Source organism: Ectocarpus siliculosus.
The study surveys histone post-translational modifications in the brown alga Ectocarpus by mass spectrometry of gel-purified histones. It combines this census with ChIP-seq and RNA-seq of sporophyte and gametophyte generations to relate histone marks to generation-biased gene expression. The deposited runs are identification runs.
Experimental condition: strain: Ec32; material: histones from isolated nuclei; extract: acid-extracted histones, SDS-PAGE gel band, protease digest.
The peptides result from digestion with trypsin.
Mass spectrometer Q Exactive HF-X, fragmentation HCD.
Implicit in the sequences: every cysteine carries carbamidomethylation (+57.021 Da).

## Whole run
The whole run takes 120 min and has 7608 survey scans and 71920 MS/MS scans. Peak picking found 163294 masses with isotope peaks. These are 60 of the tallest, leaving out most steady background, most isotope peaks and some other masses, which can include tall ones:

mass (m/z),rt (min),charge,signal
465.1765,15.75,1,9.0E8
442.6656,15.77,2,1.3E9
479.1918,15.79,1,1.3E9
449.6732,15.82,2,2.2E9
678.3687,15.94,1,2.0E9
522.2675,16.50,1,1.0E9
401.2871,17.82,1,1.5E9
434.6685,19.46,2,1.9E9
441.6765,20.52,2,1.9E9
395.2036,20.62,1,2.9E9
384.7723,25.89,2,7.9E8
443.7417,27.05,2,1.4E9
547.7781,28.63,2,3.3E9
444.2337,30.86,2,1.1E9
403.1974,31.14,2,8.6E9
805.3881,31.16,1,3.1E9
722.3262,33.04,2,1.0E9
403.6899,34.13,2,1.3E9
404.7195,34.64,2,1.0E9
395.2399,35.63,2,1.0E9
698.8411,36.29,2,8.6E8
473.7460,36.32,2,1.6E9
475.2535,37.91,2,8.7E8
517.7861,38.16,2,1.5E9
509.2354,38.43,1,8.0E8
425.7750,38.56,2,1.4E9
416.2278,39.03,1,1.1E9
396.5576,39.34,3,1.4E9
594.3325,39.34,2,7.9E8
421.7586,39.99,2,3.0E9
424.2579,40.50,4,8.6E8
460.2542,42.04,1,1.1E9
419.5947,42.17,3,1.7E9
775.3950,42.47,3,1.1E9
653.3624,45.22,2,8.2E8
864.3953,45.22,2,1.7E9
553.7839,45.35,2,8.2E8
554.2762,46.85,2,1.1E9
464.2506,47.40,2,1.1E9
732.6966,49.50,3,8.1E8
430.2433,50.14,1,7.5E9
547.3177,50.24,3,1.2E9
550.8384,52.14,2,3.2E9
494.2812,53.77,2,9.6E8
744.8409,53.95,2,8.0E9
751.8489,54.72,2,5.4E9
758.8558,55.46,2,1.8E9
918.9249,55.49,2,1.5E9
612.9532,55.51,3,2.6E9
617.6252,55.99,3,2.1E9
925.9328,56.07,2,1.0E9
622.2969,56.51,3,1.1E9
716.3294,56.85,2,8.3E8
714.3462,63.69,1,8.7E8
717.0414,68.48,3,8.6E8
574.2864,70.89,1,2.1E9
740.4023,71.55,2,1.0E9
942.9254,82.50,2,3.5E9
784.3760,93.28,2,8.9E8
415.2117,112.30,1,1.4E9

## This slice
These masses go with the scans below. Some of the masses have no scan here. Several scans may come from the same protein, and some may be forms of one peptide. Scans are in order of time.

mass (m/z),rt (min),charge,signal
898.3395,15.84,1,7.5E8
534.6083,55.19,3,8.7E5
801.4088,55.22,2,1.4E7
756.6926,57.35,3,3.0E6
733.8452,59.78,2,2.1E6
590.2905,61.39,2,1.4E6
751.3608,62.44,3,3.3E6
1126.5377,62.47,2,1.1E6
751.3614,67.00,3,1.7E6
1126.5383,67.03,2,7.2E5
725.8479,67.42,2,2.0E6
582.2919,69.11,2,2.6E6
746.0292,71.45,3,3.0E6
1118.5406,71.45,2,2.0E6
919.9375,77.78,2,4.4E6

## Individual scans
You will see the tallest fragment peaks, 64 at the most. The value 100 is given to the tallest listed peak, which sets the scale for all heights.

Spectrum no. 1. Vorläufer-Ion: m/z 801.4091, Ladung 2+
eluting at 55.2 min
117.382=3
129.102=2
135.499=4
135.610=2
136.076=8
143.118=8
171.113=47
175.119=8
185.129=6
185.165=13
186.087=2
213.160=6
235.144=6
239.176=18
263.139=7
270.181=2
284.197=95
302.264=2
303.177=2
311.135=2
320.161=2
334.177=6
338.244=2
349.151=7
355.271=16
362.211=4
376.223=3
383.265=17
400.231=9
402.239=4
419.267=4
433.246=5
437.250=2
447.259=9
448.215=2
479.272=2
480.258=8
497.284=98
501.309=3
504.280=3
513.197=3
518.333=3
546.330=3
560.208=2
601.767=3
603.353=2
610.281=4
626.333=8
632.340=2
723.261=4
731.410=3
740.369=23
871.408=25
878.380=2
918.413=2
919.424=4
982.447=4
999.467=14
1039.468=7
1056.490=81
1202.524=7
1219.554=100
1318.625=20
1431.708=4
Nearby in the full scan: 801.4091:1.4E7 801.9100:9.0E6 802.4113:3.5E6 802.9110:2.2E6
Annotation: [(175.119, "y1 +R"), (303.177, "y3 +GA"), (400.231, "y4 +P"), (497.284, "y5 +P"), (740.369, "y7 +NE"), (871.408, "y8 +M"), (999.467, "y9 +Q"), (1056.490, "y10 +G"), (1219.554, "y11 +Y"), (610.281, "y11^2+"), (1318.625, "y12 +V"), (1431.708, "y13 +L"), (171.113, "b2 +VA"), (284.197, "b3 +L"), (383.265, "b4 +V"), (546.330, "b5 +Y"), (603.353, "b6 +G"), (731.410, "b7 +Q"), (480.258, "y5-17"), (982.447, "y9-17"), (1039.468, "y10-17"), (1202.524, "y11-17"), (601.767, "y11-17^2+"), (143.118, "a2"), (355.271, "a4"), (518.333, "a5"), (185.129, "int(AL)"), (185.165, "int(LV-28)"), (186.087, "int(GQ)"), (213.160, "int(LV)"), (235.144, "int(VY-28)"), (263.139, "int(VY)"), (320.161, "int(VYG)"), (349.151, "int(YGQ)"), (376.223, "int(LVY)"), (433.246, "int(LVYG)"), (447.259, "int(ALVY)"), (136.076, "immonium Y")]
Likeliest peptide: VALVYGQMNEPPGAR
ID confidence: very strong
Protein: ATP synthase subunit beta, chloroplastic (atpB, D1J7B4)

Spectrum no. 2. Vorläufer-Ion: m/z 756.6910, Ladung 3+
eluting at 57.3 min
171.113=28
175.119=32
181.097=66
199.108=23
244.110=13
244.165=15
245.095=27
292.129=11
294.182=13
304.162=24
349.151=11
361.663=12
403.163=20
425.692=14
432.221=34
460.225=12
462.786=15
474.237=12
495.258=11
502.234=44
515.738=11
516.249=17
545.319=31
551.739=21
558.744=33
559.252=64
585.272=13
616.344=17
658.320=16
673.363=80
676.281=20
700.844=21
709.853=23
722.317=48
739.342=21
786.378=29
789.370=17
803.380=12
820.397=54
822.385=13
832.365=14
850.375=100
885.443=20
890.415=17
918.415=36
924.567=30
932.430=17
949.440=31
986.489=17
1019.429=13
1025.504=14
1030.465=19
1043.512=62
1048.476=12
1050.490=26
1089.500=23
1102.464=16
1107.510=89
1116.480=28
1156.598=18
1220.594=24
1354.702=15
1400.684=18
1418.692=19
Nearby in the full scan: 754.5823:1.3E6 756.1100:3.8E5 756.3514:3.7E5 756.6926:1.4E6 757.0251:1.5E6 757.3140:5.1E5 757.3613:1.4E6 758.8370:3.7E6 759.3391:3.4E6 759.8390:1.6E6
Annotation: [(175.119, "y1 +R"), (304.162, "y2 +E"), (432.221, "y3 +Q"), (616.344, "y5 +AL"), (673.363, "y6 +G"), (820.397, "y7 +M(+15.99)"), (949.440, "y8 +E"), (1050.490, "y9 +T"), (1107.510, "y10 +G"), (1220.594, "y11 +L"), (1418.692, "y13 +PT"), (709.853, "y13^2+"), (245.095, "b2 +M(+15.99)P"), (403.163, "b4 +SA"), (502.234, "b5 +V"), (559.252, "b6 +G"), (722.317, "b7 +Y"), (850.375, "b8 +Q"), (1048.476, "b10 +PT"), (803.380, "y7-17"), (885.443, "y8-64"), (986.489, "y9-64"), (1043.512, "y10-64"), (1089.500, "y10-18"), (1156.598, "y11-64"), (1354.702, "y13-64"), (1400.684, "y13-18"), (700.844, "y13-18^2+"), (181.097, "b2-64"), (495.258, "b6-64"), (658.320, "b7-64"), (786.378, "b8-64"), (832.365, "b8-18"), (1030.465, "b10-18"), (474.237, "a5"), (822.385, "a8"), (171.113, "int(AV)"), (199.108, "int(PT)"), (292.129, "int(YQ)"), (349.151, "int(GYQ)")]
Likeliest peptide: M(+15.99)PSAVGYQPTLGTEM(+15.99)GALQER
ID confidence: very strong
Protein: ATP synthase subunit beta, chloroplastic (atpB, D1J7B4)

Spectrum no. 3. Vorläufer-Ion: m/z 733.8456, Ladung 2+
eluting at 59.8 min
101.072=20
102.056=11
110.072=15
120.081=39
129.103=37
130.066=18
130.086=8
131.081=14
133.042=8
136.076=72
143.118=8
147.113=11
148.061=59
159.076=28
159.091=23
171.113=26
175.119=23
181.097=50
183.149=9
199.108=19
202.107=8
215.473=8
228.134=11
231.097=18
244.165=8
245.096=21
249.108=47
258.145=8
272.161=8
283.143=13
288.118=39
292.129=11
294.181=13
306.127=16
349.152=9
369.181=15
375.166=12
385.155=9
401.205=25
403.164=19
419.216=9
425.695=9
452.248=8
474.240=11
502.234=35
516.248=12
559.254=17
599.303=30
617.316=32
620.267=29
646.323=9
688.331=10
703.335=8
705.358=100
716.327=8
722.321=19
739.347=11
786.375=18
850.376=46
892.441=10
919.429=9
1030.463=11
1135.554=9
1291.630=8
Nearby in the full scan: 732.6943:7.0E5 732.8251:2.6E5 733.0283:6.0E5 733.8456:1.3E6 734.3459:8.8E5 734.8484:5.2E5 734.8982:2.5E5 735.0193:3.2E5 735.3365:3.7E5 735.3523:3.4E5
Compared with scan 2, this peptide measures about 801.37 Da lighter. Shared peaks include that scan's b2, b4, b5, b6, b7 and b8. Shifted by that mass: that scan's y8 to 148.061 (y1 here), y9 to 249.108 (y2 here), y10 to 306.127 (y3 here), y11 to 419.216 (y4 here), y13 to 617.316 (y6 here).
Annotation: [(148.061, "y1 +E"), (249.108, "y2 +T"), (306.127, "y3 +G"), (419.216, "y4 +L"), (617.316, "y6 +PT"), (1135.554, "y11"), (245.096, "b2 +M(+15.99)P"), (403.164, "b4 +SA"), (502.234, "b5 +V"), (559.254, "b6 +G"), (722.321, "b7 +Y"), (850.376, "b8 +Q"), (231.097, "y2-18"), (288.118, "y3-18"), (401.205, "y4-18"), (599.303, "y6-18"), (181.097, "b2-64"), (385.155, "b4-18"), (786.375, "b8-64"), (1030.463, "b10-18"), (474.240, "a5"), (131.081, "int(SA-28)"), (143.118, "int(AV-28)"), (159.076, "int(SA)"), (171.113, "int(AV)"), (199.108, "int(PT)"), (228.134, "int(AVG)"), (258.145, "int(SAV)"), (272.161, "int(TLG)"), (292.129, "int(YQ)"), (349.152, "int(GYQ)"), (101.072, "immonium Q"), (102.056, "immonium E"), (136.076, "immonium Y")]
Likeliest peptide: M(+15.99)PSAVGYQPTLGTE
ID confidence: very strong
Protein: ATP synthase subunit beta, chloroplastic (atpB, D1J7B4)

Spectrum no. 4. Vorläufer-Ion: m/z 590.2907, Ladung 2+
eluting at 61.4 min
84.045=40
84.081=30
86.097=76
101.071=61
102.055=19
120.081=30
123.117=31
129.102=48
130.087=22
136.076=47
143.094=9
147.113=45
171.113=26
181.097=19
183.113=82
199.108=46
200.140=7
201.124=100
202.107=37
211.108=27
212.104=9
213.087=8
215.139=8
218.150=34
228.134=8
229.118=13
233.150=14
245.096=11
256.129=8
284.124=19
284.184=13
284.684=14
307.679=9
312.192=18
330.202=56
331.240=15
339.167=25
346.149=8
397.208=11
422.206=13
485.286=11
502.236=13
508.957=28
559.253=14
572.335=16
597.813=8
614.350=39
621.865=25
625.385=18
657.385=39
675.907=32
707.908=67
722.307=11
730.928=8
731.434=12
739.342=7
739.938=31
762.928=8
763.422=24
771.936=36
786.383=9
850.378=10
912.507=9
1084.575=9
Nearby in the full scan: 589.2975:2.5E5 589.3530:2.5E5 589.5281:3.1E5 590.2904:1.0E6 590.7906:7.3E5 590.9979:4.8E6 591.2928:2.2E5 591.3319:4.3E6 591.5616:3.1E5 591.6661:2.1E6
Compared with scan 3, this peptide measures about 287.11 Da lighter. Shared peaks include scan 3's b2, b5, b6 and b8. Moved by the same mass: that scan's y6 to 330.202 (y3 here).
Annotation: [(233.150, "y2 +TL"), (330.202, "y3 +P"), (245.096, "b2 +M(+15.99)P"), (502.236, "b5 +SAV"), (559.253, "b6 +G"), (850.378, "b8 +YQ"), (215.139, "y2-18"), (312.192, "y3-18"), (181.097, "b2-64"), (339.167, "b4-64"), (786.383, "b8-64"), (84.045, "immonium Q-17"), (86.097, "immonium L/I"), (101.071, "immonium Q"), (136.076, "immonium Y")]
Likeliest peptide: M(+15.99)PSAVGYQPTL
ID confidence: moderate
Protein: ATP synthase subunit beta, chloroplastic (atpB, D1J7B4), if the peptide is right

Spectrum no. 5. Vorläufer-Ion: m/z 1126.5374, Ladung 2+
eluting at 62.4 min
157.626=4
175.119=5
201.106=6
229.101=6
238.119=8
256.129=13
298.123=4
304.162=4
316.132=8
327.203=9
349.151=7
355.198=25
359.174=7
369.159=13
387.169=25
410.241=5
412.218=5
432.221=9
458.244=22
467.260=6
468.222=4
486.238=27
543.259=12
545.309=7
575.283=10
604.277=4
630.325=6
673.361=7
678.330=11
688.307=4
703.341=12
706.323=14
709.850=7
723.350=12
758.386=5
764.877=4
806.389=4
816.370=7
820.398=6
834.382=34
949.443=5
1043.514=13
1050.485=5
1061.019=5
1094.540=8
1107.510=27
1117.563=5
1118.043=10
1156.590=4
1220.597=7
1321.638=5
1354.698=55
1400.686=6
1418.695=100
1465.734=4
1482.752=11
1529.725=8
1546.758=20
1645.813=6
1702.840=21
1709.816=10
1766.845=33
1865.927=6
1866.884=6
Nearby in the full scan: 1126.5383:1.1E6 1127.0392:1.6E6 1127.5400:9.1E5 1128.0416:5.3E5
Relative to scan 2, this peptide measures about 15.99 Da lighter. The peaks in common include that scan's y6, y7, y8, y9, y10, y11, y13 and y13^2+. Moved by the same mass: that scan's b2 to 229.101, b4 to 387.169, b5 to 486.238, b6 to 543.259, b7 to 706.323.
Annotation: [(175.119, "y1 +R"), (304.162, "y2 +E"), (432.221, "y3 +Q"), (545.309, "y4 +L"), (673.361, "y6 +GA"), (820.398, "y7 +M(+15.99)"), (949.443, "y8 +E"), (1050.485, "y9 +T"), (1107.510, "y10 +G"), (1220.597, "y11 +L"), (1321.638, "y12 +T"), (1418.695, "y13 +P"), (709.850, "y13^2+"), (1546.758, "y14 +Q"), (1709.816, "y15 +Y"), (1766.845, "y16 +G"), (1061.019, "y20^2+"), (229.101, "b2 +MP"), (316.132, "b3 +S"), (387.169, "b4 +A"), (486.238, "b5 +V"), (543.259, "b6 +G"), (706.323, "b7 +Y"), (834.382, "b8 +Q"), (1043.514, "y10-64"), (1156.590, "y11-64"), (1354.698, "y13-64"), (1400.686, "y13-18"), (1482.752, "y14-64"), (1529.725, "y14-17"), (764.877, "y14-18^2+"), (1645.813, "y15-64"), (1702.840, "y16-64"), (298.123, "b3-18"), (369.159, "b4-18"), (688.307, "b7-18"), (816.370, "b8-18"), (201.106, "a2"), (359.174, "a4"), (458.244, "a5"), (678.330, "a7"), (806.389, "a8"), (1094.540, "parent-64^2+"), (238.119, "int(PSA-18)"), (256.129, "int(PSA)"), (349.151, "int(GYQ)"), (355.198, "int(PSAV)"), (412.218, "int(PSAVG)"), (575.283, "int(PSAVGY)")]
Likeliest peptide: MPSAVGYQPTLGTEM(+15.99)GALQER
ID confidence: very strong
Protein: ATP synthase subunit beta, chloroplastic (atpB, D1J7B4)

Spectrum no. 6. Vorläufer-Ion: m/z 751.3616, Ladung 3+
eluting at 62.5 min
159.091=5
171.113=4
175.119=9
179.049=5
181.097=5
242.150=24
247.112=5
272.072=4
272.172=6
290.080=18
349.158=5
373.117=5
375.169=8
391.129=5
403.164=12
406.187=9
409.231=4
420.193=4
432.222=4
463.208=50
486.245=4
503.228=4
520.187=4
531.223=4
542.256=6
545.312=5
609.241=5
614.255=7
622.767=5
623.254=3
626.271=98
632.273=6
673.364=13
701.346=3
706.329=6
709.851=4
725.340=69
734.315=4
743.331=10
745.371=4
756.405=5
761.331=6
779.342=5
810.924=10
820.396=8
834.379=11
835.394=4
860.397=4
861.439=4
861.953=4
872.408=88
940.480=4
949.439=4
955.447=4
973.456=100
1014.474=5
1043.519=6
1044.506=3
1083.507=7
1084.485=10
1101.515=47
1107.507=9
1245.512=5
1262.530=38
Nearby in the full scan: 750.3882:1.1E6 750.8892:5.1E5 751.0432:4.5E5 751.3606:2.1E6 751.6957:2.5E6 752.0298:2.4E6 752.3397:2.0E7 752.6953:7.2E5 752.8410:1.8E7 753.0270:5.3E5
The same neutral mass as scan 5, at another charge and at about the same time. Recurring here: that scan's y1, y3, y4, y6, y7, y8, y10 and y13^2+.
Annotation: [(175.119, "y1 +R"), (432.222, "y3 +QE"), (545.312, "y4 +L"), (673.364, "y6 +GA"), (820.396, "y7 +M(+15.99)"), (949.439, "y8 +E"), (1107.507, "y10 +GT"), (709.851, "y13^2+ +PTL"), (486.245, "b5"), (706.329, "b7 +GY"), (834.379, "b8 +Q"), (756.405, "y7-64"), (1043.519, "y10-64"), (701.346, "y13-17^2+"), (1014.474, "b10-18"), (745.371, "parent-18^3+")]
Likeliest peptide: MPSAVGYQPTLGTEM(+15.99)GALQER
ID confidence: strong
Protein: ATP synthase subunit beta, chloroplastic (atpB, D1J7B4)

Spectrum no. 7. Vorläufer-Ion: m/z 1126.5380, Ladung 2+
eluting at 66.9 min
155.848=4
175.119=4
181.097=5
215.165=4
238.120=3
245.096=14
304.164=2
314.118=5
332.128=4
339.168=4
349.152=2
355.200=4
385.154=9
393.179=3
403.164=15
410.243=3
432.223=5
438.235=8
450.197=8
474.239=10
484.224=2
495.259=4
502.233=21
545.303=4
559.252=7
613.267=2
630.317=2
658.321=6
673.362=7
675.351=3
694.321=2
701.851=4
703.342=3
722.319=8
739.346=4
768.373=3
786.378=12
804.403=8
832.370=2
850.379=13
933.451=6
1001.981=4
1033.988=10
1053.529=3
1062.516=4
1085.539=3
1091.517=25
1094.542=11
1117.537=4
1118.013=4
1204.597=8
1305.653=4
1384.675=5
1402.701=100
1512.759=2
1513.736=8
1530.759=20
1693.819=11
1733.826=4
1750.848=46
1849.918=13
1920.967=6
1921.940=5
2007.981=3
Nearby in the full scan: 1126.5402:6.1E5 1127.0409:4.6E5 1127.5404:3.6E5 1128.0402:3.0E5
Same precursor as scan 5, but 4 min later. A modification may sit on another residue here, which would move the fragments between the two sites. Recurring here: that scan's y1, y2, y3, y4 and y6.
Annotation: [(175.119, "y1 +R"), (304.164, "y2 +E"), (432.223, "y3 +Q"), (545.303, "y4 +L"), (673.362, "y6 +GA"), (804.403, "y7 +M"), (933.451, "y8 +E"), (1091.517, "y10 +GT"), (1204.597, "y11 +L"), (1305.653, "y12 +T"), (1402.701, "y13 +P"), (701.851, "y13^2+"), (1530.759, "y14 +Q"), (1693.819, "y15 +Y"), (1750.848, "y16 +G"), (1849.918, "y17 +V"), (1920.967, "y18 +A"), (2007.981, "y19 +S"), (245.096, "b2 +M(+15.99)P"), (332.128, "b3 +S"), (403.164, "b4 +A"), (502.233, "b5 +V"), (559.252, "b6 +G"), (722.319, "b7 +Y"), (850.379, "b8 +Q"), (1512.759, "y14-18"), (1513.736, "y14-17"), (1733.826, "y16-17"), (181.097, "b2-64"), (314.118, "b3-18"), (339.168, "b4-64"), (385.154, "b4-18"), (438.235, "b5-64"), (484.224, "b5-18"), (495.259, "b6-64"), (658.321, "b7-64"), (786.378, "b8-64"), (832.370, "b8-18"), (1384.675, "b14-64"), (474.239, "a5"), (694.321, "a7"), (1094.542, "parent-64^2+"), (1117.537, "parent-18^2+"), (349.152, "int(GYQ)"), (355.200, "int(PSAV)")]
Likeliest peptide: M(+15.99)PSAVGYQPTLGTEMGALQER
ID confidence: very strong
Protein: ATP synthase subunit beta, chloroplastic (atpB, D1J7B4)

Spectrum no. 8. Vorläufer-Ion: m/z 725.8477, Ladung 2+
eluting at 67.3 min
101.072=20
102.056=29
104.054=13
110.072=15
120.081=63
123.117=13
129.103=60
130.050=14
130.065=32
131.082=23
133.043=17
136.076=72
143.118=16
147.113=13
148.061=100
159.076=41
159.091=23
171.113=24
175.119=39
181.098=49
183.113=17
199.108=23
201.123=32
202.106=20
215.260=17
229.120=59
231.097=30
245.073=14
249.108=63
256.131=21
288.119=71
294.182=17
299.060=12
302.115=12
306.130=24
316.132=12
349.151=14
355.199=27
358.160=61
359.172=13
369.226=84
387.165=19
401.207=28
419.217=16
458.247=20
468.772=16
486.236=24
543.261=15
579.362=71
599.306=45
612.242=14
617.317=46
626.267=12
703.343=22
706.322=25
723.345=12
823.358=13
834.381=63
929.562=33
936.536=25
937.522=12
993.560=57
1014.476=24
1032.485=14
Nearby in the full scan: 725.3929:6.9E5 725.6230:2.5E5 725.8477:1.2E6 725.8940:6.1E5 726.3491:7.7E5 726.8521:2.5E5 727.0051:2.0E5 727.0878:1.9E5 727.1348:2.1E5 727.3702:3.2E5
Compared with scan 3, the neutral mass is about 16.00 Da lighter. Shared peaks include scan 3's y1, y2, y3, y4 and y6. Moved by the same mass: scan 3's b4 to 387.165, b5 to 486.236, b6 to 543.261, b7 to 706.322, b8 to 834.381.
Annotation: [(148.061, "y1 +E"), (249.108, "y2 +T"), (306.130, "y3 +G"), (419.217, "y4 +L"), (617.317, "y6 +PT"), (316.132, "b3 +MPS"), (387.165, "b4 +A"), (486.236, "b5 +V"), (543.261, "b6 +G"), (706.322, "b7 +Y"), (834.381, "b8 +Q"), (1032.485, "b10 +PT"), (130.050, "y1-18"), (231.097, "y2-18"), (288.119, "y3-18"), (401.207, "y4-18"), (599.306, "y6-18"), (1014.476, "b10-18"), (359.172, "a4"), (458.247, "a5"), (256.131, "int(PSA)"), (349.151, "int(GYQ)"), (355.199, "int(PSAV)"), (101.072, "immonium Q"), (102.056, "immonium E"), (104.054, "immonium M"), (136.076, "immonium Y")]
Likeliest peptide: MPSAVGYQPTLGTE
ID confidence: very strong
Protein: ATP synthase subunit beta, chloroplastic (atpB, D1J7B4)

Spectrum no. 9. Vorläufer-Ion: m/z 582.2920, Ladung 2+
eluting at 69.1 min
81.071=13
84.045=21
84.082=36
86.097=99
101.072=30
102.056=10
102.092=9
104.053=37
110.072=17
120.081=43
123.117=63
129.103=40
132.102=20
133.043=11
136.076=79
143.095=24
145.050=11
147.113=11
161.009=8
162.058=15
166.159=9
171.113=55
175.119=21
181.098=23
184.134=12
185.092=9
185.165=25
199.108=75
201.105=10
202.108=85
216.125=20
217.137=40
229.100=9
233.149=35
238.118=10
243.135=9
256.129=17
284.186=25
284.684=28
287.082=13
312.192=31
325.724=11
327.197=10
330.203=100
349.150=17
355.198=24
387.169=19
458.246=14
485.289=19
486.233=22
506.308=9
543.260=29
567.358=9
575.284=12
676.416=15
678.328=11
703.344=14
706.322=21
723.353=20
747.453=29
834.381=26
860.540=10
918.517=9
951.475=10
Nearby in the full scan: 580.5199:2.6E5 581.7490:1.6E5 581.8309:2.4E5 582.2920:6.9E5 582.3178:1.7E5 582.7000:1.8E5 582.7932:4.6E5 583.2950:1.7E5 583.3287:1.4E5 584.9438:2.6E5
Against scan 8, this peptide measures about 287.11 Da lighter. Recurring here: that scan's b4, b5, b6, b7 and b8. Shifted by that mass: that scan's y4 to 132.102 (y1 here), y6 to 330.203 (y3 here).
Annotation: [(132.102, "y1 +L"), (233.149, "y2 +T"), (330.203, "y3 +P"), (229.100, "b2 +MP"), (387.169, "b4 +SA"), (486.233, "b5 +V"), (543.260, "b6 +G"), (706.322, "b7 +Y"), (834.381, "b8 +Q"), (312.192, "y3-18"), (201.105, "a2"), (678.328, "a7"), (238.118, "int(PSA-18)"), (256.129, "int(PSA)"), (349.150, "int(GYQ)"), (355.198, "int(PSAV)"), (575.284, "int(PSAVGY)"), (84.045, "immonium Q-17"), (86.097, "immonium L/I"), (101.072, "immonium Q"), (104.053, "immonium M"), (136.076, "immonium Y")]
Likeliest peptide: MPSAVGYQPTL
ID confidence: very strong
Protein: ATP synthase subunit beta, chloroplastic (atpB, D1J7B4)

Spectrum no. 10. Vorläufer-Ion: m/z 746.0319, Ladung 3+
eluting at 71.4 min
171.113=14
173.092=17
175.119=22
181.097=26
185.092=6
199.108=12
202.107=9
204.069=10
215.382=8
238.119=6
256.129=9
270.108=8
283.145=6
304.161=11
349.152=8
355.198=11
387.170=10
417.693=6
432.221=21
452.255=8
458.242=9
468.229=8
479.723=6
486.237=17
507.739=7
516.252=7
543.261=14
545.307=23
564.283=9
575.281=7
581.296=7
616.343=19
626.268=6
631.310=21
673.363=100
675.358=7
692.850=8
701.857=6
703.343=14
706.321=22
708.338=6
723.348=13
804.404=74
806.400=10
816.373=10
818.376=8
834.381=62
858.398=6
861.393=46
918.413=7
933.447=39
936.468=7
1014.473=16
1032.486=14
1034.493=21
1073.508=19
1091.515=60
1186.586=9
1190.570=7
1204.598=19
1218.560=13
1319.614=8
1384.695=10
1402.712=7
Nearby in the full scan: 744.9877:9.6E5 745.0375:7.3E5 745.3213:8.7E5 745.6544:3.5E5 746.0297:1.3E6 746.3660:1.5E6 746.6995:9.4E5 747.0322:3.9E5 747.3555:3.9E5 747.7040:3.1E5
Compared with scan 5, the neutral mass is about 15.99 Da lighter. The peaks in common include that scan's b6, b7, b8, y1, y2, y3, y4 and y6. Shifted by that mass: scan 5's y7 to 804.404, y8 to 933.447, y9 to 1034.493, y10 to 1091.515, y11 to 1204.598.
Annotation: [(175.119, "y1 +R"), (304.161, "y2 +E"), (432.221, "y3 +Q"), (545.307, "y4 +L"), (616.343, "y5 +A"), (673.363, "y6 +G"), (804.404, "y7 +M"), (933.447, "y8 +E"), (1034.493, "y9 +T"), (1091.515, "y10 +G"), (1204.598, "y11 +L"), (1402.712, "y13 +PT"), (701.857, "y13^2+"), (387.170, "b4"), (486.237, "b5 +V"), (543.261, "b6 +G"), (706.321, "b7 +Y"), (834.381, "b8 +Q"), (1032.486, "b10 +PT"), (1073.508, "y10-18"), (1186.586, "y11-18"), (1384.695, "y13-18"), (692.850, "y13-18^2+"), (468.229, "b5-18"), (816.373, "b8-18"), (1014.473, "b10-18"), (458.242, "a5"), (171.113, "int(AV)"), (181.097, "int(PT-18)"), (185.092, "int(PS)"), (199.108, "int(PT)"), (238.119, "int(PSA-18)"), (256.129, "int(PSA)"), (349.152, "int(GYQ)"), (355.198, "int(PSAV)"), (575.281, "int(PSAVGY)")]
Likeliest peptide: MPSAVGYQPTLGTEMGALQER
ID confidence: very strong
Protein: ATP synthase subunit beta, chloroplastic (atpB, D1J7B4)

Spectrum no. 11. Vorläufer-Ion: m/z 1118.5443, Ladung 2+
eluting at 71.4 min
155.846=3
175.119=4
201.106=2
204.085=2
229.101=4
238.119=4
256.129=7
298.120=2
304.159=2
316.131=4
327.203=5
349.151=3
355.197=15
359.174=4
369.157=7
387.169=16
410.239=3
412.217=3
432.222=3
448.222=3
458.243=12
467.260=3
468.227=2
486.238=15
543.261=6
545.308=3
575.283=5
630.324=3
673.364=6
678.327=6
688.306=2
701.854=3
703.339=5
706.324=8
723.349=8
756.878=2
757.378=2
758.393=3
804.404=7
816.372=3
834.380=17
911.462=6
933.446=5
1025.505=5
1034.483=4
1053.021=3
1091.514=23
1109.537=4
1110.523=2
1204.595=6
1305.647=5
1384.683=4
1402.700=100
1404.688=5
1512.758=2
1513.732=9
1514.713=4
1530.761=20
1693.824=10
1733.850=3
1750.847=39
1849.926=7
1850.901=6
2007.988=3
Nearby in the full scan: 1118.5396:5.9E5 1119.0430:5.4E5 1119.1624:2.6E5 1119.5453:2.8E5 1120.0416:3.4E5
Same neutral mass as scan 10, in a different charge state and at about the same time. Recurring here: that scan's y4, y6, y7, y8, y10, y11, y13 and y13^2+.
Annotation: [(175.119, "y1 +R"), (304.159, "y2 +E"), (432.222, "y3 +Q"), (545.308, "y4 +L"), (673.364, "y6 +GA"), (804.404, "y7 +M"), (933.446, "y8 +E"), (1091.514, "y10 +GT"), (1204.595, "y11 +L"), (1305.647, "y12 +T"), (1402.700, "y13 +P"), (701.854, "y13^2+"), (1530.761, "y14 +Q"), (1693.824, "y15 +Y"), (1750.847, "y16 +G"), (1849.926, "y17 +V"), (2007.988, "y19 +SA"), (1053.021, "y20^2+ +P"), (229.101, "b2 +MP"), (316.131, "b3 +S"), (387.169, "b4 +A"), (486.238, "b5 +V"), (543.261, "b6 +G"), (706.324, "b7 +Y"), (834.380, "b8 +Q"), (1384.683, "y13-18"), (1512.758, "y14-18"), (1513.732, "y14-17"), (756.878, "y14-18^2+"), (298.120, "b3-18"), (369.157, "b4-18"), (468.227, "b5-18"), (816.372, "b8-18"), (201.106, "a2"), (359.174, "a4"), (458.243, "a5"), (678.327, "a7"), (1109.537, "parent-18^2+"), (238.119, "int(PSA-18)"), (256.129, "int(PSA)"), (349.151, "int(GYQ)"), (355.197, "int(PSAV)"), (412.217, "int(PSAVG)"), (448.222, "int(VGYQ)"), (575.283, "int(PSAVGY)"), (757.378, "y14-18^2+ iso1")]
Likeliest peptide: MPSAVGYQPTLGTEMGALQER
ID confidence: very strong
Protein: ATP synthase subunit beta, chloroplastic (atpB, D1J7B4)

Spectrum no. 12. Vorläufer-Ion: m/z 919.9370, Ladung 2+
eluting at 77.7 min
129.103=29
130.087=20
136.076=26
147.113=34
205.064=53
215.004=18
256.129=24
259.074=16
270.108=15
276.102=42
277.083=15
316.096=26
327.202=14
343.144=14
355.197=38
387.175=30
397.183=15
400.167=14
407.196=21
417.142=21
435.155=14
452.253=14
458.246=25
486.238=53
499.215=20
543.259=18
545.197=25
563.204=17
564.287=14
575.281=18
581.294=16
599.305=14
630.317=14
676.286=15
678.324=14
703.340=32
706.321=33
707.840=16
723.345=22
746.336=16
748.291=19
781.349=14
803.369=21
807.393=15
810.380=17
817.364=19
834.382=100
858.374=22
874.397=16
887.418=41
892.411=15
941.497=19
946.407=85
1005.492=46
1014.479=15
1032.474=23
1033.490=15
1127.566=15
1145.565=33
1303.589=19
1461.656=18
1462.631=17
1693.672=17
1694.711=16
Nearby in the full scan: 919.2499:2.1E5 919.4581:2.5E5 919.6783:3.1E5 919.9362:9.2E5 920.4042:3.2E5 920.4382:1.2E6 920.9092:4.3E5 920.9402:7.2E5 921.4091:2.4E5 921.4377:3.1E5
Compared with scan 5, this peptide measures about 413.20 Da lighter. Recurring here: scan 5's b5, b6, b7 and b8. Moved by the same mass: scan 5's y7 to 407.196 (y4 here), y11 to 807.393 (y8 here), y13 to 1005.492 (y10 here).
Annotation: [(407.196, "y4"), (807.393, "y8"), (1005.492, "y10 +PT"), (486.238, "b5"), (543.259, "b6 +G"), (706.321, "b7 +Y"), (834.382, "b8 +Q"), (1032.474, "b10 +PT"), (1145.565, "b11 +L"), (941.497, "y10-64"), (1014.479, "b10-18"), (458.246, "a5"), (678.324, "a7"), (256.129, "int(PSA)"), (276.102, "int(M(+15.99)GA)"), (355.197, "int(PSAV)"), (435.155, "int(GTEM(+15.99))"), (575.281, "int(PSAVGY)"), (599.305, "int(PTLGTE)"), (136.076, "immonium Y")]
Likeliest peptide: MPSAVGYQPTLGTEM(+15.99)GAL
ID confidence: strong
Protein: ATP synthase subunit beta, chloroplastic (atpB, D1J7B4)

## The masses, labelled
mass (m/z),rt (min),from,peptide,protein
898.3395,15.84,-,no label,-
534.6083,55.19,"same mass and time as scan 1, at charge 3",VALVYGQMNEPPGAR,atpB
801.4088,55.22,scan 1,VALVYGQMNEPPGAR,atpB
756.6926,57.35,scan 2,M(+15.99)PSAVGYQPTLGTEM(+15.99)GALQER,atpB
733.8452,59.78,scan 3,M(+15.99)PSAVGYQPTLGTE,atpB
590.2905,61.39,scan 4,M(+15.99)PSAVGYQPTL (uncertain),"atpB, if the peptide is right"
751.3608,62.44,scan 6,MPSAVGYQPTLGTEM(+15.99)GALQER,atpB
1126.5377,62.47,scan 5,MPSAVGYQPTLGTEM(+15.99)GALQER,atpB
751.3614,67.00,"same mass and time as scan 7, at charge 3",M(+15.99)PSAVGYQPTLGTEMGALQER,atpB
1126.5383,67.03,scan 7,M(+15.99)PSAVGYQPTLGTEMGALQER,atpB
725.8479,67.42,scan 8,MPSAVGYQPTLGTE,atpB
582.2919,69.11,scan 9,MPSAVGYQPTL,atpB
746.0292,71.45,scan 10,MPSAVGYQPTLGTEMGALQER,atpB
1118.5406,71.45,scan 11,MPSAVGYQPTLGTEMGALQER,atpB
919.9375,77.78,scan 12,MPSAVGYQPTLGTEM(+15.99)GAL,atpB

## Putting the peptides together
- Scans 1, 2, 3, 5, 6, 7, 8, 9, 10, 11 and 12: 5 peptides of ATP synthase subunit beta, chloroplastic (atpB, D1J7B4). These scans cover residues 221-235 and 281-301 of its 481 residues. Scan 4 may belong here too.